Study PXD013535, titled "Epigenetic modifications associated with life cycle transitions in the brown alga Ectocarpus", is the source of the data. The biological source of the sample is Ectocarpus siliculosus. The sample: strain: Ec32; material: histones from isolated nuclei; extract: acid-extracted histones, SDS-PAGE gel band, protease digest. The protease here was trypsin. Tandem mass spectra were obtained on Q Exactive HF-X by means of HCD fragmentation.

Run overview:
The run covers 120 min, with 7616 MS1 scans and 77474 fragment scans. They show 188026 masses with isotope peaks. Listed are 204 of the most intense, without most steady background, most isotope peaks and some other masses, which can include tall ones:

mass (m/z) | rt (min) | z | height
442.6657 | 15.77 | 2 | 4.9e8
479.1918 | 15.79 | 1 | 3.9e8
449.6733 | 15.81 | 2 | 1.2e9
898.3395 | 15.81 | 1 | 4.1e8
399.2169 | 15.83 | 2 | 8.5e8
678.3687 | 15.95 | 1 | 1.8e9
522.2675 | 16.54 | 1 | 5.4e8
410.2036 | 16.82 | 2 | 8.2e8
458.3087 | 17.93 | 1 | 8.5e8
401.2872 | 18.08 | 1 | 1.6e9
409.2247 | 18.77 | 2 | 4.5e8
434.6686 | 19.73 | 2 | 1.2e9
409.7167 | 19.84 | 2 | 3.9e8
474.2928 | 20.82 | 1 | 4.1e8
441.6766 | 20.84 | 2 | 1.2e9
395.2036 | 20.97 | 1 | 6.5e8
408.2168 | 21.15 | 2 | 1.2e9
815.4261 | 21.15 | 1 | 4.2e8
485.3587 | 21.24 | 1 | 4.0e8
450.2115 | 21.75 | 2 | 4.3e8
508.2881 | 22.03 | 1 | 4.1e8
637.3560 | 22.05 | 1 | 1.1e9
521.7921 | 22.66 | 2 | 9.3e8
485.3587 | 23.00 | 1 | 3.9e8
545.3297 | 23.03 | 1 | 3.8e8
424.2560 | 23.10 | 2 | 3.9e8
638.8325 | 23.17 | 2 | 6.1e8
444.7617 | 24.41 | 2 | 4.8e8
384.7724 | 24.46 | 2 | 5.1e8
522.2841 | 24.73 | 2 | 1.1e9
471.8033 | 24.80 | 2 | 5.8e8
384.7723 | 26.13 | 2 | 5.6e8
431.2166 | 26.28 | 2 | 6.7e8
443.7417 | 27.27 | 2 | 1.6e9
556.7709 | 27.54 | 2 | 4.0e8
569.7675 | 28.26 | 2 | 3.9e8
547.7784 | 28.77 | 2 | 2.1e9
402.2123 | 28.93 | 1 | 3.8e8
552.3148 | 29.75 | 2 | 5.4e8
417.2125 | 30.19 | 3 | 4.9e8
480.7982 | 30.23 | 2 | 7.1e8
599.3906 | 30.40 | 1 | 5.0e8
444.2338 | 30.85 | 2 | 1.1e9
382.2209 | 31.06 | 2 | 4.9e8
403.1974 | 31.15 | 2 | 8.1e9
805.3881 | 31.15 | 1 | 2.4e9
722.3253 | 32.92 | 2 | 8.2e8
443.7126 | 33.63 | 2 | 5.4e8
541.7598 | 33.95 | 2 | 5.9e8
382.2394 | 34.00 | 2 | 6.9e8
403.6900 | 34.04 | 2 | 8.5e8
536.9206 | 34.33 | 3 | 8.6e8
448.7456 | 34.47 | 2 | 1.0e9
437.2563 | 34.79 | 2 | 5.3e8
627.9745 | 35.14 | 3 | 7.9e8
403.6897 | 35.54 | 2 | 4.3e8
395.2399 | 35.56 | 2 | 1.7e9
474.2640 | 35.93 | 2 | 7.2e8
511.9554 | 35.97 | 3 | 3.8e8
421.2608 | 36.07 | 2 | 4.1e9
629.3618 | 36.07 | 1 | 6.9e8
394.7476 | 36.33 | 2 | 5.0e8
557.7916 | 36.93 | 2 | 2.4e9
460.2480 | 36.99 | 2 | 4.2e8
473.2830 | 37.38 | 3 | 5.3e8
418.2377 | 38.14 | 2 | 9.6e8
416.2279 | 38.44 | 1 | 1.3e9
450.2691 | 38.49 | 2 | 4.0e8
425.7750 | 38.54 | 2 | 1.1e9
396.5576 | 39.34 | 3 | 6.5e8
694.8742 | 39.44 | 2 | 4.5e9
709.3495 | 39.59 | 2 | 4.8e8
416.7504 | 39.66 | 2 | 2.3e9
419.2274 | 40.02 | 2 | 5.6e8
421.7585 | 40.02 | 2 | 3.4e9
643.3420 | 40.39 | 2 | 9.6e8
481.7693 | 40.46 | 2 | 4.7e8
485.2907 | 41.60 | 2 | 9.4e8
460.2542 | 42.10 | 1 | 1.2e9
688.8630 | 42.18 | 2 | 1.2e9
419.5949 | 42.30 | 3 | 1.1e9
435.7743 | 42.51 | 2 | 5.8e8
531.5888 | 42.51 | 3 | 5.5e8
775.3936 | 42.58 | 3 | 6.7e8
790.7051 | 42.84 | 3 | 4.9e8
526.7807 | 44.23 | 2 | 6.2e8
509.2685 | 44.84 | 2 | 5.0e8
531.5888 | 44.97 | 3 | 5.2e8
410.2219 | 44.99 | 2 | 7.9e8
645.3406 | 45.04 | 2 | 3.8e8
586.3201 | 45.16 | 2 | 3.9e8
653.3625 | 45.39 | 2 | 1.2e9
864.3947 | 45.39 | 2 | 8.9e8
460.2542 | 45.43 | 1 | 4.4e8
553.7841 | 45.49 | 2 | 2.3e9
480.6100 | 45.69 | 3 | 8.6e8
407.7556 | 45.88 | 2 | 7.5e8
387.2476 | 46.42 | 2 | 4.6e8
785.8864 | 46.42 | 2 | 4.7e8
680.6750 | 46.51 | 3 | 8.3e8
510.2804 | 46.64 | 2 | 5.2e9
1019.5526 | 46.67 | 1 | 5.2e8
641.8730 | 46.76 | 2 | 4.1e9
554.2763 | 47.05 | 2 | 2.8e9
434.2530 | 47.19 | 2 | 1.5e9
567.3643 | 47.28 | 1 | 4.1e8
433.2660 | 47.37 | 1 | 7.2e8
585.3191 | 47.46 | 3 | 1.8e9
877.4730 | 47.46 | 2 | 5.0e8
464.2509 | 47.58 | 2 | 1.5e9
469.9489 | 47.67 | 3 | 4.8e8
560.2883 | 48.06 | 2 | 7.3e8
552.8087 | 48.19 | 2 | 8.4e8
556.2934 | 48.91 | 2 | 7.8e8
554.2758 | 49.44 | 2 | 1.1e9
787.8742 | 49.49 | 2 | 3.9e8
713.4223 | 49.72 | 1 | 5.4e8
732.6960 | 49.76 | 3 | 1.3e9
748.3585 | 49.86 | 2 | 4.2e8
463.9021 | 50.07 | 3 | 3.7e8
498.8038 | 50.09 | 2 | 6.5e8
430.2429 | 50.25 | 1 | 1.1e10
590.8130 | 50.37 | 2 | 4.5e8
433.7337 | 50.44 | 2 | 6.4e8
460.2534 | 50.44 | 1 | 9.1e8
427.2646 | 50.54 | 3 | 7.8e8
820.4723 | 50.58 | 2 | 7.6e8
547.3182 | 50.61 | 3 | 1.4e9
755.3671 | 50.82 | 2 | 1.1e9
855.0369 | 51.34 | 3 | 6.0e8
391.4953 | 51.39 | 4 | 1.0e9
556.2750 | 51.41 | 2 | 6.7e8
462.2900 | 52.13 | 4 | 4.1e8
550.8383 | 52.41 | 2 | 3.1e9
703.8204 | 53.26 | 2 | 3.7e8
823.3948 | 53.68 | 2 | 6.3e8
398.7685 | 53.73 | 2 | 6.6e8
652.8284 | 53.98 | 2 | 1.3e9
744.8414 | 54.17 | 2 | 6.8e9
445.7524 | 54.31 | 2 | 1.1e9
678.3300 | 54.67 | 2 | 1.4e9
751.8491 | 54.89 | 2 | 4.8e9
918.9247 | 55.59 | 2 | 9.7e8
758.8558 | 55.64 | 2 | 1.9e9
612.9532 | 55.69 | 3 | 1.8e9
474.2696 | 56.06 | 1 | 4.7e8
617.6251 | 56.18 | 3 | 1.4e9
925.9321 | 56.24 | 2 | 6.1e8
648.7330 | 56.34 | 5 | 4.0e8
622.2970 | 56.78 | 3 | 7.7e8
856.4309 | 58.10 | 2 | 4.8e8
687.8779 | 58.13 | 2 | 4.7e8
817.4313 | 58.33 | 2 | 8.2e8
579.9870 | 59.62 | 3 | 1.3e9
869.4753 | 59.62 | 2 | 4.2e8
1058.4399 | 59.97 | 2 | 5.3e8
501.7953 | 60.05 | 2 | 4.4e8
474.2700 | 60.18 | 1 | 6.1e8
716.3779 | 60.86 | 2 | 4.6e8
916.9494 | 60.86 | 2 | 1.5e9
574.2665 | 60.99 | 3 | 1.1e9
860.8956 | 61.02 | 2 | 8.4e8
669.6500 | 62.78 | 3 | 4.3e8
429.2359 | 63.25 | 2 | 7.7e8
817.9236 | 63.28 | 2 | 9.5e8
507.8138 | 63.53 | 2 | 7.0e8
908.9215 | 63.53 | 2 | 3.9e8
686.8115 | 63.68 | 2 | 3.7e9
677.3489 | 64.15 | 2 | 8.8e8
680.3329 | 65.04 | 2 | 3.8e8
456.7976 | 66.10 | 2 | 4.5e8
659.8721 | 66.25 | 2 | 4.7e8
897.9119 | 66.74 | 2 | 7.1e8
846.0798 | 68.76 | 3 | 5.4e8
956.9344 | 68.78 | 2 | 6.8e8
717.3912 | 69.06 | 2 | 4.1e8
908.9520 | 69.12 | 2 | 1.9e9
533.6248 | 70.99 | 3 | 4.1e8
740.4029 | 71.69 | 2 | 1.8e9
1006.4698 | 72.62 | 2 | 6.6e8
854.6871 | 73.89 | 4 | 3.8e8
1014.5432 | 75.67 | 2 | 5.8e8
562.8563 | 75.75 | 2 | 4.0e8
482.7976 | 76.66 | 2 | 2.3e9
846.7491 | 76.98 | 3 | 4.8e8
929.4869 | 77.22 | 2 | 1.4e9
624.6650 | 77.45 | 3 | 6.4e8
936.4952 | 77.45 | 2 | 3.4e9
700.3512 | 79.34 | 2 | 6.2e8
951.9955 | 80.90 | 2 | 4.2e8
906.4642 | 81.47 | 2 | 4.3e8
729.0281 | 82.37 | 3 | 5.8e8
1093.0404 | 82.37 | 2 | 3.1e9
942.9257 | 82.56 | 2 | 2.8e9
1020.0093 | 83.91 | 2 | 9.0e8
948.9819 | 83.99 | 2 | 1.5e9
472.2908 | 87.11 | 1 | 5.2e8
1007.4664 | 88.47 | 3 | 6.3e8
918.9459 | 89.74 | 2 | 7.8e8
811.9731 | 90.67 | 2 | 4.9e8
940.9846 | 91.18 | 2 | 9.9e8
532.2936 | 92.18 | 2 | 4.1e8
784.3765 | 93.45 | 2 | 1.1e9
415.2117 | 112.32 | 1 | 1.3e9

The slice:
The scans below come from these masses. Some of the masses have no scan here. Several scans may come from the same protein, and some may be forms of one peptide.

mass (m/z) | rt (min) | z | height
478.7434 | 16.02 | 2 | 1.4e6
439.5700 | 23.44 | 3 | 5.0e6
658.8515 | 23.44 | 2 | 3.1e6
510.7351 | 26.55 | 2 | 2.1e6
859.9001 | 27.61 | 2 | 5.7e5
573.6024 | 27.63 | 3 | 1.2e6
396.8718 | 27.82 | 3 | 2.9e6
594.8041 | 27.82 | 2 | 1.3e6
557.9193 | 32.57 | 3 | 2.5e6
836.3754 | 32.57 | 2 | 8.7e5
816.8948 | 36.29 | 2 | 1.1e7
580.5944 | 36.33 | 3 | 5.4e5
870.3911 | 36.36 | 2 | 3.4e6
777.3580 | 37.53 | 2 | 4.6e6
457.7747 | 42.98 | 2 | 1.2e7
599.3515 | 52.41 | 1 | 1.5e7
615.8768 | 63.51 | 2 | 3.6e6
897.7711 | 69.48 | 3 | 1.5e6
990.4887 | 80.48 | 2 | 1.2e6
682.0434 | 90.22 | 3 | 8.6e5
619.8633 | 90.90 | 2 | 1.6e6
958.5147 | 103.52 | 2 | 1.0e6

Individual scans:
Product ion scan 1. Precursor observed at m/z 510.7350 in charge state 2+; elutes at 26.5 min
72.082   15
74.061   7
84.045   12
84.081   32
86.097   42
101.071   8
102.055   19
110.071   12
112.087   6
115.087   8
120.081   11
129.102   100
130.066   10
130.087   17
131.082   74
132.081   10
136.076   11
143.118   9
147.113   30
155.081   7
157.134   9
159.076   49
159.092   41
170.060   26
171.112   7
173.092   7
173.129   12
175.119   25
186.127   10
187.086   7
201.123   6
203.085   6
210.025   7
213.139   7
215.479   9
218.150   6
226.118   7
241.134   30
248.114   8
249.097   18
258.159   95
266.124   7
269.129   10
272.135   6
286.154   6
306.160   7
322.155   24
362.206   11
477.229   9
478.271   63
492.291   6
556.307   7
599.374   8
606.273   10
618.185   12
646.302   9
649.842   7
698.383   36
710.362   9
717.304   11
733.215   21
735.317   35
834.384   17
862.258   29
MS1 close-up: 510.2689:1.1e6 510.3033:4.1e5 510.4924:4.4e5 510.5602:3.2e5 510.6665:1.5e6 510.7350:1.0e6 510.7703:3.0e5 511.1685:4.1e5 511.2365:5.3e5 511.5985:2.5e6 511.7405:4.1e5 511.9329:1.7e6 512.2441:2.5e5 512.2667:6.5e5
Interpretation: WVEEDGSAK
Match probability: 0.99
Not ruled out: none close
Source protein: Magnesium-protoporphyrin IX methyltransferase, putative chloroplast (PPMT, D7FQ20)
Peak labels: y1-H2O at 129.102 | a2 at 258.159 | Imm-W at 159.092 | y7 at 735.317 | Imm-K-NH3 at 84.081 | y1 at 147.113 | Imm-E at 102.055 | y8 at 834.384 | y1-NH3 at 130.087 | Imm-V at 72.082 | Imm-E-H2O at 84.045 | y4 at 362.206 | y7-H2O at 717.304 | y6 at 606.273 | y5 at 477.229 | y4-NH3++ at 173.092 | b2 at 286.154 | y2-NH3 at 201.123 | y2 at 218.150

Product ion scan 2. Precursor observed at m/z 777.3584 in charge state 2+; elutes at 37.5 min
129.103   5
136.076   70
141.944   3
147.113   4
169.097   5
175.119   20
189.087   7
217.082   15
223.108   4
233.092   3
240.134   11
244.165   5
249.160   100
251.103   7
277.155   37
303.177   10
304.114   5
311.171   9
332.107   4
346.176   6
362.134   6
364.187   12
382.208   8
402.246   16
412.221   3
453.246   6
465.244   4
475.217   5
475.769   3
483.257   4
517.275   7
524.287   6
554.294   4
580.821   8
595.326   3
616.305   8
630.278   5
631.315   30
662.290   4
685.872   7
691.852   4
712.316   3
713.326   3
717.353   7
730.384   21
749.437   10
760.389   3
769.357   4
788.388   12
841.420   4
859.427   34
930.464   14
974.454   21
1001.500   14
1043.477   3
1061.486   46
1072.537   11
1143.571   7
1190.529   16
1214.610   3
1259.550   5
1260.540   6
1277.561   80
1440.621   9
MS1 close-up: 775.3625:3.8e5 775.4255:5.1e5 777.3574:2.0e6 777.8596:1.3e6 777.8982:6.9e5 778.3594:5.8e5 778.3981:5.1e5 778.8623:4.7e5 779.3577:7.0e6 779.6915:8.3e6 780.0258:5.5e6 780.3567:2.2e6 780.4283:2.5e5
Interpretation: IYSESDEVNDVQR
Match probability: 0.99
Not ruled out: none close
Source protein: Magnesium-protoporphyrin IX methyltransferase, putative chloroplast (PPMT, D7FQ20)
Peak labels: a2 at 249.160 | y11 at 1277.561 | Imm-Y at 136.076 | y9 at 1061.486 | b2 at 277.155 | y7 at 859.427 | y5 at 631.315 | y6 at 730.384 | y8 at 974.454 | y1 at 175.119 | y3 at 402.246 | y10 at 1190.529 | SE internal at 217.082 | b3 at 364.187 | y2 at 303.177 | y12 at 1440.621 | y4 at 517.275 | SE-CO internal at 189.087 | YS internal at 251.103 | b3-H2O at 346.176 | y11-NH3 at 1260.540 | y11-H2O at 1259.550 | SES internal at 304.114 | y11-H2O++ at 630.278 | b4-H2O at 475.217 | YS-CO internal at 223.108 | y7-H2O at 841.420 | ESD internal at 332.107 | YS-H2O internal at 233.092 | y9-H2O at 1043.477

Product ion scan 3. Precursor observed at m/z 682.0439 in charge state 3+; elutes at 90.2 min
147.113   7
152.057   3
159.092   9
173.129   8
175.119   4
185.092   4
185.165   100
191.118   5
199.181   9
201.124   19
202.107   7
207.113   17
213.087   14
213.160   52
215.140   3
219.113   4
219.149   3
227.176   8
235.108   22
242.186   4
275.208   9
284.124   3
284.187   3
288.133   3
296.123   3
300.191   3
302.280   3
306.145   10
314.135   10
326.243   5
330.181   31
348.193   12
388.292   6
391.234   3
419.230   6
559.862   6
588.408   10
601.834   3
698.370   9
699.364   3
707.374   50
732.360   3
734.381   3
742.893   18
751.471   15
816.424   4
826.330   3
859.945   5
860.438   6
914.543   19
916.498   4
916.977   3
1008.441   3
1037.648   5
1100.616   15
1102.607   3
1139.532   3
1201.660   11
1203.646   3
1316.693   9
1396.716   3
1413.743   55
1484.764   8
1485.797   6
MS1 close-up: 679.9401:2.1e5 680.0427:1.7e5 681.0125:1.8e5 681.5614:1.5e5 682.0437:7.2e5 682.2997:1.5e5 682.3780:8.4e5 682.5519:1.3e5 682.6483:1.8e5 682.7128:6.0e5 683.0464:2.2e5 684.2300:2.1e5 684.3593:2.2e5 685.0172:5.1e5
Interpretation: VILSFAPDTWYYSLLKK
Match probability: 0.99
Not ruled out: none close
Source protein: Magnesium-protoporphyrin IX methyltransferase, putative chloroplast (PPMT, D7FQ20)
Peak labels: a2 at 185.165 | y11 at 1413.743 | b2 at 213.160 | y11++ at 707.374 | LSF-H2O internal at 330.181 | SF internal at 235.108 | y7 at 914.543 | LS internal at 201.124 | y12++ at 742.893 | SF-CO internal at 207.113 | y6 at 751.471 | y8 at 1100.616 | PD internal at 213.087 | LSF internal at 348.193 | y9 at 1201.660 | PDT internal at 314.135 | SFA internal at 306.145 | y5 at 588.408 | y11-H2O++ at 698.370 | Imm-W at 159.092 | IL-CO internal at 199.181 | y10 at 1316.693 | y2 at 275.208 | LS-CO internal at 173.129 | IL internal at 227.176 | y1 at 147.113 | LSFA internal at 419.230 | y3 at 388.292 | b3 at 326.243 | FA-CO internal at 191.118 | y14++ at 859.945 | LK internal at 242.186 | FA internal at 219.113 | PD-CO internal at 185.092 | y13++ at 816.424 | y12-NH3++ at 734.381 | y11-NH3 at 1396.716 | TW internal at 288.133 | APD internal at 284.124 | PDT-H2O internal at 296.123

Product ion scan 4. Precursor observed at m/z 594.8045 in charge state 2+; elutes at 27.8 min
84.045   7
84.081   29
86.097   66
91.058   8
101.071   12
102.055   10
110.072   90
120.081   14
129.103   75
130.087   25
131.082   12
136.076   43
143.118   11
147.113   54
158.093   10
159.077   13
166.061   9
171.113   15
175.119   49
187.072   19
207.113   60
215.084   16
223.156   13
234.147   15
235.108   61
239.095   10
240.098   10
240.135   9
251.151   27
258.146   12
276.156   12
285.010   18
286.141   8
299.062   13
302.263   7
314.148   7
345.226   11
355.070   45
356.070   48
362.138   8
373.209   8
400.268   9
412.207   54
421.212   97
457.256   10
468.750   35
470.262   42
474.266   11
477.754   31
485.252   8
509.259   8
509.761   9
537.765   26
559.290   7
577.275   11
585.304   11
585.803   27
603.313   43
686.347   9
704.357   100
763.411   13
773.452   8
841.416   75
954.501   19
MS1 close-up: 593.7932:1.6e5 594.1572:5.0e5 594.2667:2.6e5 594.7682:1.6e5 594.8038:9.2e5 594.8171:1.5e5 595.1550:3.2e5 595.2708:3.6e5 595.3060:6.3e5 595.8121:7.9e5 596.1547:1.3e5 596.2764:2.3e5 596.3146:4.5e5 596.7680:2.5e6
Interpretation: AYLHTEEAVR
Match probability: 0.99
Not ruled out: none close
Source protein: Magnesium-protoporphyrin IX methyltransferase, putative chloroplast (PPMT, D7FQ20)
Peak labels: y6 at 704.357 | y7++ at 421.212 | Imm-H at 110.072 | y7 at 841.416 | Imm-L/I at 86.097 | b2 at 235.108 | a2 at 207.113 | y7-H2O++ at 412.207 | y1 at 175.119 | Imm-Y at 136.076 | y5 at 603.313 | y8-H2O++ at 468.750 | y8++ at 477.754 | parent-H2O++ at 585.803 | LH internal at 251.151 | y8 at 954.501 | AV internal at 171.113 | LH-CO internal at 223.156 | AV-CO internal at 143.118 | y4 at 474.266 | y3 at 345.226 | y5-H2O at 585.304 | a4 at 457.256 | Imm-E at 102.055 | y1-NH3 at 158.093 | y6-H2O at 686.347 | b4 at 485.252 | y9++ at 559.290 | Imm-E-H2O at 84.045

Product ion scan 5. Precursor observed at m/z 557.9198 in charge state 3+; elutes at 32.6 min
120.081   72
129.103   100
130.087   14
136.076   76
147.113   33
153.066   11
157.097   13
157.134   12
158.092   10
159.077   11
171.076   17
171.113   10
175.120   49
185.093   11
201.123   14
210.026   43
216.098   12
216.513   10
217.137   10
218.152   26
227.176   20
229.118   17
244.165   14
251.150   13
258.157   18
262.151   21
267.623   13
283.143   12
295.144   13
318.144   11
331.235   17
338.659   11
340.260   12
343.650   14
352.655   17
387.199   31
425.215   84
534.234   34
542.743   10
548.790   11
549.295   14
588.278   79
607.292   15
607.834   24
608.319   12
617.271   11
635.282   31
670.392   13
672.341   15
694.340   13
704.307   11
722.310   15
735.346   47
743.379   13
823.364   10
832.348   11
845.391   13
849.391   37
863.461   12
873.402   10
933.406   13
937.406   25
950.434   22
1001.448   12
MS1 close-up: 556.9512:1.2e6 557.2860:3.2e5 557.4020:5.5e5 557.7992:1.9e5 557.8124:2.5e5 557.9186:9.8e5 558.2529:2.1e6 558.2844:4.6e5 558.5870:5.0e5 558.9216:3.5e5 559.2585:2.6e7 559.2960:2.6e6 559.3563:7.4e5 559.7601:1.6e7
Interpretation: RTEM[Oxidation]TSTNFYYSR
Match probability: 0.99
Not ruled out: none close
Source protein: Magnesium-protoporphyrin IX methyltransferase, putative chloroplast (PPMT, D7FQ20)
Peak labels: y3 at 425.215 | y4 at 588.278 | Imm-Y at 136.076 | Imm-F at 120.081 | y1 at 175.120 | y5 at 735.346 | y6 at 849.391 | b4 at 534.234 | b3 at 387.199 | b5 at 635.282 | b8 at 937.406 | y7 at 950.434 | y2 at 262.151 | b2 at 258.157 | b6-H2O++ at 352.655 | a5 at 607.292 | b6 at 722.310 | y7-NH3 at 933.406 | b4++ at 267.623 | TN internal at 216.098 | b5-H2O at 617.271 | b5++ at 318.144 | b6-H2O at 704.307 | y1-NH3 at 158.092 | b7 at 823.364 | b8-CH4SO at 873.402 | b9++ at 542.743

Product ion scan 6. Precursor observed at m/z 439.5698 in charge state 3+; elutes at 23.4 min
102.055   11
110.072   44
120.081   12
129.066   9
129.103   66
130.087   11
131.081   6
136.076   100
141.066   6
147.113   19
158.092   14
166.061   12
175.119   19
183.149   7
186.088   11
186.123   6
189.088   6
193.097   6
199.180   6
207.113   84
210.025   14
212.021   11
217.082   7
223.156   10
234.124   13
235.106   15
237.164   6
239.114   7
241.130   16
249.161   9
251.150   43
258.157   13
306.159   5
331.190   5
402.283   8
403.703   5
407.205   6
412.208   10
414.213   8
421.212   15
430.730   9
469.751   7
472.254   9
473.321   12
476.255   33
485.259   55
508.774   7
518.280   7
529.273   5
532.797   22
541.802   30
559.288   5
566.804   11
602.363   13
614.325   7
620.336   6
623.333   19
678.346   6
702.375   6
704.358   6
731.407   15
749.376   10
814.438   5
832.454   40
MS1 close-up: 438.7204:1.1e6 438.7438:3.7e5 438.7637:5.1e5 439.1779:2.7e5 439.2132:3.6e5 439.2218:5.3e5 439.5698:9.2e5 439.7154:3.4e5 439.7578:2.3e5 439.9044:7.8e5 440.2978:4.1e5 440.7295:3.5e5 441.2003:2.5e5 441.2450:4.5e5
Relative to scan 4, this peptide measures about 128.09 Da heavier. Shared peaks include scan 4's b2. Moved by the same mass, divided by the ion's charge: that scan's y3 to 473.321 (y4 here), y4 to 602.363 (y5 here), y5 to 731.407 (y6 here), y6 to 832.454 (y7 here), y8++ to 541.802 (y9++ here).
Interpretation: AYLHTEEAVRK
Match probability: 0.99
Not ruled out: none close
Source protein: Magnesium-protoporphyrin IX methyltransferase, putative chloroplast (PPMT, D7FQ20)
Peak labels: Imm-Y at 136.076 | a2 at 207.113 | y1-H2O at 129.103 | Imm-H at 110.072 | LH internal at 251.150 | y7 at 832.454 | y8-H2O++ at 476.255 | y9++ at 541.802 | y9-H2O++ at 532.797 | y1 at 147.113 | y10++ at 623.333 | b2 at 235.106 | y6 at 731.407 | b4-H2O++ at 234.124 | y5 at 602.363 | y4 at 473.321 | Imm-E at 102.055 | y1-NH3 at 130.087 | LH-CO internal at 223.156 | y3 at 402.283 | YLH internal at 414.213 | y10-H2O++ at 614.325 | HT internal at 239.114 | y4++ at 237.164 | y7-H2O at 814.438

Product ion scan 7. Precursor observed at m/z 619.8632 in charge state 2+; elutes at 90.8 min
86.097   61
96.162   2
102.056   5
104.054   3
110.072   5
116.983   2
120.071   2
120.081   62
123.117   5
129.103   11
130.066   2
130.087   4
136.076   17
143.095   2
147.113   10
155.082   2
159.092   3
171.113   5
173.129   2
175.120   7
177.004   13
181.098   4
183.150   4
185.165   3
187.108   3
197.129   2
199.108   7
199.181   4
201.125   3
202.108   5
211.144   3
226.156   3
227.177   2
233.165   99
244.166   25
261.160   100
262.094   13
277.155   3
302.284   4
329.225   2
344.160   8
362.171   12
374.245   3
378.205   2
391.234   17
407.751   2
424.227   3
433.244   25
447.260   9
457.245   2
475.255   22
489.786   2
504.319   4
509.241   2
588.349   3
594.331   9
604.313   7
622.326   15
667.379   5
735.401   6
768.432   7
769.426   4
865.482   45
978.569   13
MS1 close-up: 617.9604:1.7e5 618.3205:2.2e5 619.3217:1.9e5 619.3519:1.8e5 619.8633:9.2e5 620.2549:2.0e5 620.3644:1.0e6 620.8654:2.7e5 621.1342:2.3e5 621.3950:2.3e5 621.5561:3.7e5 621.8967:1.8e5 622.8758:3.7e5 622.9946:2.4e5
Interpretation: FLLPTYLFPK
Match probability: 0.99
Not ruled out: none close
Source protein: Short-chain dehydrogenase/reductase (SDR, D8LFH4)
Peak labels: b2 at 261.160 | a2 at 233.165 | Imm-F at 120.081 | Imm-L/I at 86.097 | y7 at 865.482 | y2 at 244.166 | y7++ at 433.244 | LPTY internal at 475.255 | Imm-Y at 136.076 | y3 at 391.234 | PTYLF internal at 622.326 | y8 at 978.569 | PTY internal at 362.171 | y1-H2O at 129.103 | y1 at 147.113 | PTY-H2O internal at 344.160 | y6 at 768.432 | PT internal at 199.108 | b6 at 735.401 | PT-CO internal at 171.113 | y5 at 667.379 | LL-CO internal at 199.181 | y1-NH3 at 130.087 | y4 at 504.319 | LP-CO internal at 183.150 | PT-H2O internal at 181.098 | YL internal at 277.155 | LP internal at 211.144 | y2-H2O at 226.156 | b3 at 374.245 | YLF internal at 424.227 | TYL internal at 378.205 | LL internal at 227.177 | y8++ at 489.786

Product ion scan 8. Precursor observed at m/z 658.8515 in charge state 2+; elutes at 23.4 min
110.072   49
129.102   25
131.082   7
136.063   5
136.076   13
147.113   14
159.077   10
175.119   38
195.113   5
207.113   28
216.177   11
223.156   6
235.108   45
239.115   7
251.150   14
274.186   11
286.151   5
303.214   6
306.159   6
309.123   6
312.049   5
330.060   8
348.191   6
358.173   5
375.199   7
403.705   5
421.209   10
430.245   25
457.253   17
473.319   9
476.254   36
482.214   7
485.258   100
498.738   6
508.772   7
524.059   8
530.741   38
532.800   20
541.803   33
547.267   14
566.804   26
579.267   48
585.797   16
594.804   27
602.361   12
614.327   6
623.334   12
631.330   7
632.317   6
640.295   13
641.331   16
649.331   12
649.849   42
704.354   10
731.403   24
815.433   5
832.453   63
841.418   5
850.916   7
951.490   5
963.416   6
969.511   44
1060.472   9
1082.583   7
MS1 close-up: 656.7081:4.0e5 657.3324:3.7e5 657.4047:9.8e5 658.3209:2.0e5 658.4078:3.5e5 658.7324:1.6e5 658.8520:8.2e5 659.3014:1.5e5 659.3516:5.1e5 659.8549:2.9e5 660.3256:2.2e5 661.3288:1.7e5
Same neutral mass as scan 6, at another charge and at about the same time. Shared peaks include scan 6's b2, y1, y4, y5, y6, y7, y9++ and y10++.
Interpretation: AYLHTEEAVRK
Match probability: 0.99
Not ruled out: none close
Source protein: Magnesium-protoporphyrin IX methyltransferase, putative chloroplast (PPMT, D7FQ20)
Peak labels: y7 at 832.453 | Imm-H at 110.072 | b2 at 235.108 | y8 at 969.511 | parent-H2O++ at 649.849 | y8-H2O++ at 476.254 | y9++ at 541.803 | a2 at 207.113 | y1-H2O at 129.102 | y6 at 731.403 | y9-H2O++ at 532.800 | b10++ at 585.797 | LH internal at 251.150 | y1 at 147.113 | Imm-Y at 136.076 | y10++ at 623.334 | y5 at 602.361 | y4 at 473.319 | HT internal at 239.115 | LH-CO internal at 223.156 | b3 at 348.191 | y2 at 303.214 | y10-H2O++ at 614.327 | b9-H2O++ at 498.738 | b6++ at 358.173 | y8-H2O at 951.490 | y7-NH3 at 815.433

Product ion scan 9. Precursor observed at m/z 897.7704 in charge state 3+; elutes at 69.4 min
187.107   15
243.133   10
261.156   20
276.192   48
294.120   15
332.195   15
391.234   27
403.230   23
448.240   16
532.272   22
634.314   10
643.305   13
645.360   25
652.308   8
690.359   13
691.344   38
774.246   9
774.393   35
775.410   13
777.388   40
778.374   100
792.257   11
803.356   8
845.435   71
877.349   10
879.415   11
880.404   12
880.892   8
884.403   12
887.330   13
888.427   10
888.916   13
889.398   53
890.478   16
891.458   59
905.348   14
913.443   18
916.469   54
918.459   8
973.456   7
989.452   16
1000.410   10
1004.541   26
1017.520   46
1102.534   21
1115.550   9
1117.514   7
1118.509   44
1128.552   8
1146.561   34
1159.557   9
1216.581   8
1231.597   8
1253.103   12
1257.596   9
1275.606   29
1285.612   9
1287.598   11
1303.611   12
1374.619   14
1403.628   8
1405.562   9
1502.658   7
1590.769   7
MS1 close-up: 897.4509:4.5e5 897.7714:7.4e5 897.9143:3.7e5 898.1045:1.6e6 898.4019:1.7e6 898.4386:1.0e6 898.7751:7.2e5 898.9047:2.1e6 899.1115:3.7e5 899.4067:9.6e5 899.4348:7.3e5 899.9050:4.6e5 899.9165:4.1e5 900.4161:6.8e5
Interpretation: SVGGNTTDKEIGGSLEETAAEIEAAGGK
Match probability: 0.99
Not ruled out: none close
Source protein: Short-chain dehydrogenase/reductase (SDR, D8LFH4)
Peak labels: y9 at 845.435 | y10 at 916.469 | y11 at 1017.520 | y8 at 774.393 | y12 at 1146.561 | y13 at 1275.606 | y7 at 645.360 | y5 at 403.230 | y6 at 532.272 | b11 at 1102.534 | y3 at 261.156 | b10 at 989.452 | y4 at 332.195 | b2 at 187.107 | b14-H2O++ at 643.305 | y26++ at 1253.103 | b14 at 1303.611 | b18-H2O++ at 879.415 | EI internal at 243.133 | b14-H2O at 1285.612 | b12 at 1159.557 | y13-H2O at 1257.596 | y12-H2O at 1128.552 | b13 at 1216.581 | b14++ at 652.308

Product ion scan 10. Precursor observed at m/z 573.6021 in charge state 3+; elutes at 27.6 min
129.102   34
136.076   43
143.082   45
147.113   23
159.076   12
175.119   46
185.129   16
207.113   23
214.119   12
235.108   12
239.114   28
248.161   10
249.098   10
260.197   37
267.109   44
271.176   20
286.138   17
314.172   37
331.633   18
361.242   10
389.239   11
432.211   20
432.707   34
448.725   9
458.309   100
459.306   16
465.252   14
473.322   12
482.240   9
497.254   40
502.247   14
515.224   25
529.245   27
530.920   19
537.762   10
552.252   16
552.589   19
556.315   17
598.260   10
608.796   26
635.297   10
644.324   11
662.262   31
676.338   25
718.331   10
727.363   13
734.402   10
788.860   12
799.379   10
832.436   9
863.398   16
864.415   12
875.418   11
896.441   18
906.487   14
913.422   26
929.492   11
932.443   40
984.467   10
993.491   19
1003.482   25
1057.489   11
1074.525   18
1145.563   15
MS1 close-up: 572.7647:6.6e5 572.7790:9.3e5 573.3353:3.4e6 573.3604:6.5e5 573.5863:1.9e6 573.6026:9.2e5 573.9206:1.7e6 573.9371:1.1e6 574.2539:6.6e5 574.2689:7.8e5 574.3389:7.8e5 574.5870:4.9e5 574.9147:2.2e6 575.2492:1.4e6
Interpretation: AASSDAAAAAGGDDDLRGK
Match probability: 0.99
Not ruled out: none close
Source protein: Short-chain dehydrogenase/reductase (SDR, D8LFH4)
Peak labels: b2 at 143.082 | y9 at 932.443 | y1-H2O at 129.102 | y11-NH3++ at 529.245 | y13++ at 608.796 | y10 at 1003.482 | y1 at 147.113 | y11 at 1074.525 | y12 at 1145.563 | y10++ at 502.247 | y17++ at 788.860 | y4 at 473.322 | AAA internal at 214.119 | y8 at 875.418 | y14++ at 644.324 | y11-NH3 at 1057.489 | y11++ at 537.762

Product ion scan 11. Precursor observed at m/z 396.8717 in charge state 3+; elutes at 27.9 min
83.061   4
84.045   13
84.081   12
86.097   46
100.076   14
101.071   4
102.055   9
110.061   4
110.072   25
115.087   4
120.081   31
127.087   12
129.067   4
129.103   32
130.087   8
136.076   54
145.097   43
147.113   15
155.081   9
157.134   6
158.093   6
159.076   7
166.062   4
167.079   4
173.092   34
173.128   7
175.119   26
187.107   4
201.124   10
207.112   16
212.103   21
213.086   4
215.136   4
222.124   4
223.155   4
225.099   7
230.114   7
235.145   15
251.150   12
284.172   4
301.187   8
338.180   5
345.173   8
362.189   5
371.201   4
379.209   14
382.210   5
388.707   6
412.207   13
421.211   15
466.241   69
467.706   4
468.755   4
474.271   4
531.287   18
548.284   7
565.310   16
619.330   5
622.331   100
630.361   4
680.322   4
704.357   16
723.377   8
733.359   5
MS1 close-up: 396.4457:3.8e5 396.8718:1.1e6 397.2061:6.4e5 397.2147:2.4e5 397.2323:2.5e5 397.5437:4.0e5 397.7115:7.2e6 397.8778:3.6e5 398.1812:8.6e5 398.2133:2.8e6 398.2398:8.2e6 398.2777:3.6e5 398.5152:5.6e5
The same neutral mass as scan 4, in a different charge state and at about the same time. Recurring here: that scan's y1, y4, y6 and y7++.
Interpretation: AYLHTEEAVR
Match probability: 0.90
Not ruled out: none close
Source protein: Magnesium-protoporphyrin IX methyltransferase, putative chloroplast (PPMT, D7FQ20)
Peak labels: Imm-Y at 136.076 | Imm-L/I at 86.097 | y1 at 175.119 | Imm-H at 110.072 | a2 at 207.112 | y6 at 704.357 | y7++ at 421.211 | y7-H2O++ at 412.207 | Imm-E-H2O at 84.045 | Imm-E at 102.055 | y1-NH3 at 158.093 | y8-H2O++ at 468.755 | y4 at 474.271
Probable second peptide in the scan: ATGVSGFR (2+, m/z 397.71): b2 at 173.092 | b3 at 230.114 | y3 at 379.209 | y4 at 466.241 | y5 at 565.310 | y6 at 622.331 | y7 at 723.377

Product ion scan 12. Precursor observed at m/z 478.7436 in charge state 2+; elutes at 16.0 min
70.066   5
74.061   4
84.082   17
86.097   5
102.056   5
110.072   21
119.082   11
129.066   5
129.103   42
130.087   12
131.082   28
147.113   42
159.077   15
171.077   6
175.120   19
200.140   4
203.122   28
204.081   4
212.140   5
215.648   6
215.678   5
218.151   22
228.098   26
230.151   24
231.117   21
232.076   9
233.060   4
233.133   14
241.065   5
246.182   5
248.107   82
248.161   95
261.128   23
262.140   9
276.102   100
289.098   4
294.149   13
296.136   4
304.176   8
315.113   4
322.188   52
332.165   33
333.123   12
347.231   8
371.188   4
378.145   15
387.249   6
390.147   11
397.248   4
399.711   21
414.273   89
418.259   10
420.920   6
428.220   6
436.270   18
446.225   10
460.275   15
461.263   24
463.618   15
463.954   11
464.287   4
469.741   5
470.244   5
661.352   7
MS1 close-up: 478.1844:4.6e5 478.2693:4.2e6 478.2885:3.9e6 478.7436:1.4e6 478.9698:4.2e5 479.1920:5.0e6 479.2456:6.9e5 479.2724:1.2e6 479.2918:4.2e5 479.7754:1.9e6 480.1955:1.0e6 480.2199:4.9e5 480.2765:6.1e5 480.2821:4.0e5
Interpretation: TGHGQTIDK
Match probability: 0.99
Not ruled out: none close
Source protein: Magnesium-protoporphyrin IX methyltransferase, putative chloroplast (PPMT, D7FQ20)
Peak labels: y1-H2O at 129.103 | y1 at 147.113 | a2 at 131.082 | y7++ at 399.711 | Imm-H at 110.072 | Imm-K-NH3 at 84.082 | b2 at 159.077 | y1-NH3 at 130.087 | y2 at 262.140 | y6 at 661.352 | y8++ at 428.220 | Imm-L/I at 86.097 | parent-H2O++ isotope at 470.244 | parent-H2O++ at 469.741 | b3 at 296.136 | a1 at 74.061

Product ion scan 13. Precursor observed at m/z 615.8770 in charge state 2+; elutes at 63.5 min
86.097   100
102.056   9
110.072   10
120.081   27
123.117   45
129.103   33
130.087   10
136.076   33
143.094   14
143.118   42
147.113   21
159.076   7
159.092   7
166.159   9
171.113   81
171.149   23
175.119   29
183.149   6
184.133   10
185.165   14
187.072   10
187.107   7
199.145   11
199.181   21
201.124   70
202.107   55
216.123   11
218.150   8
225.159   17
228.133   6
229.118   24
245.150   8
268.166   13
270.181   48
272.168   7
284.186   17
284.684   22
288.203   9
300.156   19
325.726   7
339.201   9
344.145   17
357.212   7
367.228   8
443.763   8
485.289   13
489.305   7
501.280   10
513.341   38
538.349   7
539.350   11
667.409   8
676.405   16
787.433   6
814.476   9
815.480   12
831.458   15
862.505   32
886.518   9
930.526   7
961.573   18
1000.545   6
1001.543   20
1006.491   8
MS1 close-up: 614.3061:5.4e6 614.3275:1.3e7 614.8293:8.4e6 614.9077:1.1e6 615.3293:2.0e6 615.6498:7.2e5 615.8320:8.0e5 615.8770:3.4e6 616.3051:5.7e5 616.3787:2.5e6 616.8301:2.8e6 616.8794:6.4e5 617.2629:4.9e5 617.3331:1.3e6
Interpretation: VAVVSVYPGIVK
Match probability: 0.99
Not ruled out: none close
Source protein: Short-chain dehydrogenase/reductase (SDR, D8LFH4)
Peak labels: Imm-L/I at 86.097 | b2 at 171.113 | b3 at 270.181 | a2 at 143.118 | y5 at 513.341 | Imm-Y at 136.076 | y1-H2O at 129.103 | y8 at 862.505 | y1 at 147.113 | y9 at 961.573 | y6 at 676.405 | PGI internal at 268.166 | y1-NH3 at 130.087 | AVVS internal at 357.212

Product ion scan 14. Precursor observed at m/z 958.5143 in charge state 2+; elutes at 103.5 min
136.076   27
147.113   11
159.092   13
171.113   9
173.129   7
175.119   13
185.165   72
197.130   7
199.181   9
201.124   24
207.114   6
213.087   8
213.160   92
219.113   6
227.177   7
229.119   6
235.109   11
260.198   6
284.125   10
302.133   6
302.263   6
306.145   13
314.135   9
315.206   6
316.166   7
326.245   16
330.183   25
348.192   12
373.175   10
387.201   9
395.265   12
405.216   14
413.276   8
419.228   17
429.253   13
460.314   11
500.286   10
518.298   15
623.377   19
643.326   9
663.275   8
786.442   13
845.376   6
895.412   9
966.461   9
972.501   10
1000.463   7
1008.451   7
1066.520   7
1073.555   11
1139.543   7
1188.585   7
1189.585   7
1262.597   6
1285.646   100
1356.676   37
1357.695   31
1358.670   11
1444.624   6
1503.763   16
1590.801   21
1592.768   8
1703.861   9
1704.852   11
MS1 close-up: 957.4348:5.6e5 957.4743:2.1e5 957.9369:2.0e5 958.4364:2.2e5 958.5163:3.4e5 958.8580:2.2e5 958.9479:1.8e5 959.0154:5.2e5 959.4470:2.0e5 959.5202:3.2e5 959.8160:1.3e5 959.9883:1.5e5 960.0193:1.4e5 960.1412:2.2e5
Relative to scan 3, this peptide measures about 128.10 Da lighter. Recurring here: that scan's b2, b3 and y1. Shifted by that mass: that scan's y3 to 260.198 (y2 here), y5 to 460.314 (y4 here), y6 to 623.377 (y5 here), y7 to 786.442 (y6 here), y9 to 1073.555 (y8 here).
Interpretation: VILSFAPDTWYYSLLK
Match probability: 0.99
Not ruled out: none close
Source protein: Magnesium-protoporphyrin IX methyltransferase, putative chloroplast (PPMT, D7FQ20)
Peak labels: y10 at 1285.646 | b2 at 213.160 | a2 at 185.165 | y11 at 1356.676 | Imm-Y at 136.076 | LSF-H2O internal at 330.183 | LS internal at 201.124 | y13 at 1590.801 | y5 at 623.377 | LSFA internal at 419.228 | y12 at 1503.763 | b3 at 326.245 | y6 at 786.442 | SFA internal at 306.145 | Imm-W at 159.092 | LSF internal at 348.192 | b4-H2O at 395.265 | y8 at 1073.555 | SF internal at 235.109 | y4 at 460.314 | y14 isotope at 1704.852 | y1 at 147.113 | APD internal at 284.125 | PDT internal at 314.135 | y10++ at 643.326 | y14 at 1703.861 | IL-CO internal at 199.181 | b4 at 413.276 | PD internal at 213.087 | PDTWY internal at 663.275 | y9 isotope at 1189.585 | LS-CO internal at 173.129 | FAP internal at 316.166 | IL internal at 227.177 | y9 at 1188.585 | FA internal at 219.113 | y2 at 260.198 | SF-CO internal at 207.114

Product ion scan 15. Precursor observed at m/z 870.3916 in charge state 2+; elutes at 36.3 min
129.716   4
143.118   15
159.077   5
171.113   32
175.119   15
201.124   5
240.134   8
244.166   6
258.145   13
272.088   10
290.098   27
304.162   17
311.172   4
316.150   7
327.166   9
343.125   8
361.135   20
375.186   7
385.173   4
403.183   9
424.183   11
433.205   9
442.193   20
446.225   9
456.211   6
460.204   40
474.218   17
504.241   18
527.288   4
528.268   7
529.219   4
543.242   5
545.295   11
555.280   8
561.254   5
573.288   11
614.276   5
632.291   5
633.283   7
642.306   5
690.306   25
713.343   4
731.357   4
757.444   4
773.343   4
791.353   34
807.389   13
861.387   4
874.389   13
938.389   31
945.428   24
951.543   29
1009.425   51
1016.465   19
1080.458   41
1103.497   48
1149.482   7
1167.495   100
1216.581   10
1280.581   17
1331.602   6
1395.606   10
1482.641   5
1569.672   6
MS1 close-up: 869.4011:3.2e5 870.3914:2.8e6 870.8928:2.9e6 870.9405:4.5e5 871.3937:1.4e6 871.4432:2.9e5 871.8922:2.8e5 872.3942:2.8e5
Interpretation: VASSDISAAM[Oxidation]TGEAEER
Match probability: 0.99
Not ruled out: none close
Source protein: Magnesium-protoporphyrin IX methyltransferase, putative chloroplast (PPMT, D7FQ20)
Peak labels: y11 at 1167.495 | y9 at 1009.425 | y11-CH4SO at 1103.497 | y10 at 1080.458 | b5 at 460.204 | y7 at 791.353 | b2 at 171.113 | y8 at 938.389 | SSD internal at 290.098 | y6 at 690.306 | y9-CH4SO at 945.428 | ASSD internal at 361.135 | b5-H2O at 442.193 | y10-CH4SO at 1016.465 | y4 at 504.241 | y12 at 1280.581 | y2 at 304.162 | y1 at 175.119 | a2 at 143.118 | y8-CH4SO at 874.389 | b3 at 258.145 | b6 at 573.288 | a6 at 545.295 | SSD-H2O internal at 272.088 | y12-CH4SO at 1216.581 | y13 at 1395.606 | SSDI internal at 403.183 | y3 at 433.205 | b4-H2O at 327.166 | b6-H2O at 555.280 | b3-H2O at 240.134 | y11-H2O at 1149.482 | y5 at 633.283 | SDI internal at 316.150 | y15 at 1569.672 | y13-CH4SO at 1331.602 | b7-H2O at 642.306 | y14 at 1482.641 | AS internal at 159.077 | IS internal at 201.124 | b8 at 731.357 | b8-H2O at 713.343 | parent-H2O++ at 861.387 | y7-H2O at 773.343

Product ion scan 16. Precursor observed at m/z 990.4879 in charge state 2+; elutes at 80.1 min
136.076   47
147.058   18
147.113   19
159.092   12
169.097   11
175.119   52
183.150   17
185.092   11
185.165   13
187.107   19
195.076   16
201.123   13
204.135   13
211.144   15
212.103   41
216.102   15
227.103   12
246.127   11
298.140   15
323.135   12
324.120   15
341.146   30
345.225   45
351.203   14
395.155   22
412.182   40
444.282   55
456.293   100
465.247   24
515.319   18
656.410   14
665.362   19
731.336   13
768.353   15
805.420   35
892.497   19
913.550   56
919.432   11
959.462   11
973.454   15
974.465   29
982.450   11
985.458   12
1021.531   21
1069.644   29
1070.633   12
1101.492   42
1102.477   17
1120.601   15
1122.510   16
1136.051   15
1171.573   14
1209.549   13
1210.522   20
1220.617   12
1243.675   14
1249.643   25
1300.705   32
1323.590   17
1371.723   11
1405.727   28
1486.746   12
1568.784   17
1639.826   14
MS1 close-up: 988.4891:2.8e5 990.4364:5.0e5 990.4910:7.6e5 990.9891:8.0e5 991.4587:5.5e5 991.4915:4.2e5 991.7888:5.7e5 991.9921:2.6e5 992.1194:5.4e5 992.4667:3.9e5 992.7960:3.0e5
Interpretation: SVFC[Carbamidomethyl]DAGC[Propionamide]GVGSLSIPLAR
Match probability: 0.90
Not ruled out: none close
Source protein: Magnesium-protoporphyrin IX methyltransferase, putative chloroplast (PPMT, D7FQ20)
Peak labels: y4 at 456.293 | y9 at 913.550 | y1 at 175.119 | y13 at 1300.705 | y11 at 1069.644 | b2 at 187.107 | y6 at 656.410 | y12 at 1243.675 | y15 at 1486.746 | b2-H2O at 169.097 | y14 at 1371.723

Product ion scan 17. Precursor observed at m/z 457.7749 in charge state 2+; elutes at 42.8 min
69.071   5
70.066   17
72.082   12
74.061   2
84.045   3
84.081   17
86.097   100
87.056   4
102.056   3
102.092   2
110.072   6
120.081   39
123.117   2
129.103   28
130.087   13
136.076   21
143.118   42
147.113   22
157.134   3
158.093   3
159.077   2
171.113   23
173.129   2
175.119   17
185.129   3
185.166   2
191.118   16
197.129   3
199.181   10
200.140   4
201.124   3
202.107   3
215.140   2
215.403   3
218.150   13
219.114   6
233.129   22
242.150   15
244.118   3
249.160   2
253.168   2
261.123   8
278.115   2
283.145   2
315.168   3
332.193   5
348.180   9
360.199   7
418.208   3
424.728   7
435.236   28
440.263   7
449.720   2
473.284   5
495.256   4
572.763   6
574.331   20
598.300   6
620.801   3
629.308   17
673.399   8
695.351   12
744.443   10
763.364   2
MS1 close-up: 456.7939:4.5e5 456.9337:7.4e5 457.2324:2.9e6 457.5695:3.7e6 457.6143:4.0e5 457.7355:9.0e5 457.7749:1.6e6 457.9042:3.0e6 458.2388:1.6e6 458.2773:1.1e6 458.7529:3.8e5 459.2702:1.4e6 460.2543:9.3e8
Interpretation: GIAVTLGQR
Match probability: 0.95
Not ruled out: none close
Source protein: Short-chain dehydrogenase/reductase (SDR, D8LFH4)
Peak labels: Imm-L/I at 86.097 | a2 at 143.118 | b2 at 171.113 | y5 at 574.331 | y1 at 175.119 | b3 at 242.150 | Imm-V at 72.082 | y7 at 744.443 | y6 at 673.399 | y3 at 360.199 | y4 at 473.284 | y1-NH3 at 158.093 | Imm-Q-NH3 at 84.045 | Imm-T at 74.061

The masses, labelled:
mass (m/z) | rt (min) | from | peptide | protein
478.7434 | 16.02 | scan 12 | TGHGQTIDK | PPMT
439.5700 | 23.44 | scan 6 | AYLHTEEAVRK | PPMT
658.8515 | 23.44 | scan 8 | AYLHTEEAVRK | PPMT
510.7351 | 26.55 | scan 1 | WVEEDGSAK | PPMT
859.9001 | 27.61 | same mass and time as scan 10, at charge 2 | AASSDAAAAAGGDDDLRGK | SDR
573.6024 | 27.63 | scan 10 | AASSDAAAAAGGDDDLRGK | SDR
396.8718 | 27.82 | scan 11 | AYLHTEEAVR | PPMT
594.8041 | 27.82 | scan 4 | AYLHTEEAVR | PPMT
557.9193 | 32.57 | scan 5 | RTEM[Oxidation]TSTNFYYSR | PPMT
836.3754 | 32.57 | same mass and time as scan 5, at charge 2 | RTEM[Oxidation]TSTNFYYSR | PPMT
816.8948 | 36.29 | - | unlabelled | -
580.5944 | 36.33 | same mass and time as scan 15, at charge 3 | VASSDISAAM[Oxidation]TGEAEER | PPMT
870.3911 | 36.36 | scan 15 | VASSDISAAM[Oxidation]TGEAEER | PPMT
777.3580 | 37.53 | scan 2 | IYSESDEVNDVQR | PPMT
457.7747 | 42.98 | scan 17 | GIAVTLGQR | SDR
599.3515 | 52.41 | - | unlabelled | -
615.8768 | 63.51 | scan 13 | VAVVSVYPGIVK | SDR
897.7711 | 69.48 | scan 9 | SVGGNTTDKEIGGSLEETAAEIEAAGGK | SDR
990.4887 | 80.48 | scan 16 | SVFC[Carbamidomethyl]DAGC[Propionamide]GVGSLSIPLAR | PPMT
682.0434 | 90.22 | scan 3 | VILSFAPDTWYYSLLKK | PPMT
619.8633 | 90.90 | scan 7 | FLLPTYLFPK | SDR
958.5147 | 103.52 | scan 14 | VILSFAPDTWYYSLLK | PPMT

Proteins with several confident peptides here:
- Scans 1, 2, 3, 4, 5, 6, 8, 11, 12, 14, 15 and 16: 10 peptides of Magnesium-protoporphyrin IX methyltransferase, putative chloroplast (PPMT, D7FQ20). These scans cover residues 87-99, 103-111, 115-142, 147-163, 221-237, 251-261 and 272-284 of its 291 residues.
- Scans 7, 9, 10, 13 and 17: 5 peptides of Short-chain dehydrogenase/reductase (SDR, D8LFH4). These scans cover residues 72-90, 104-112, 122-149, 281-292 and 373-382 of its 412 residues.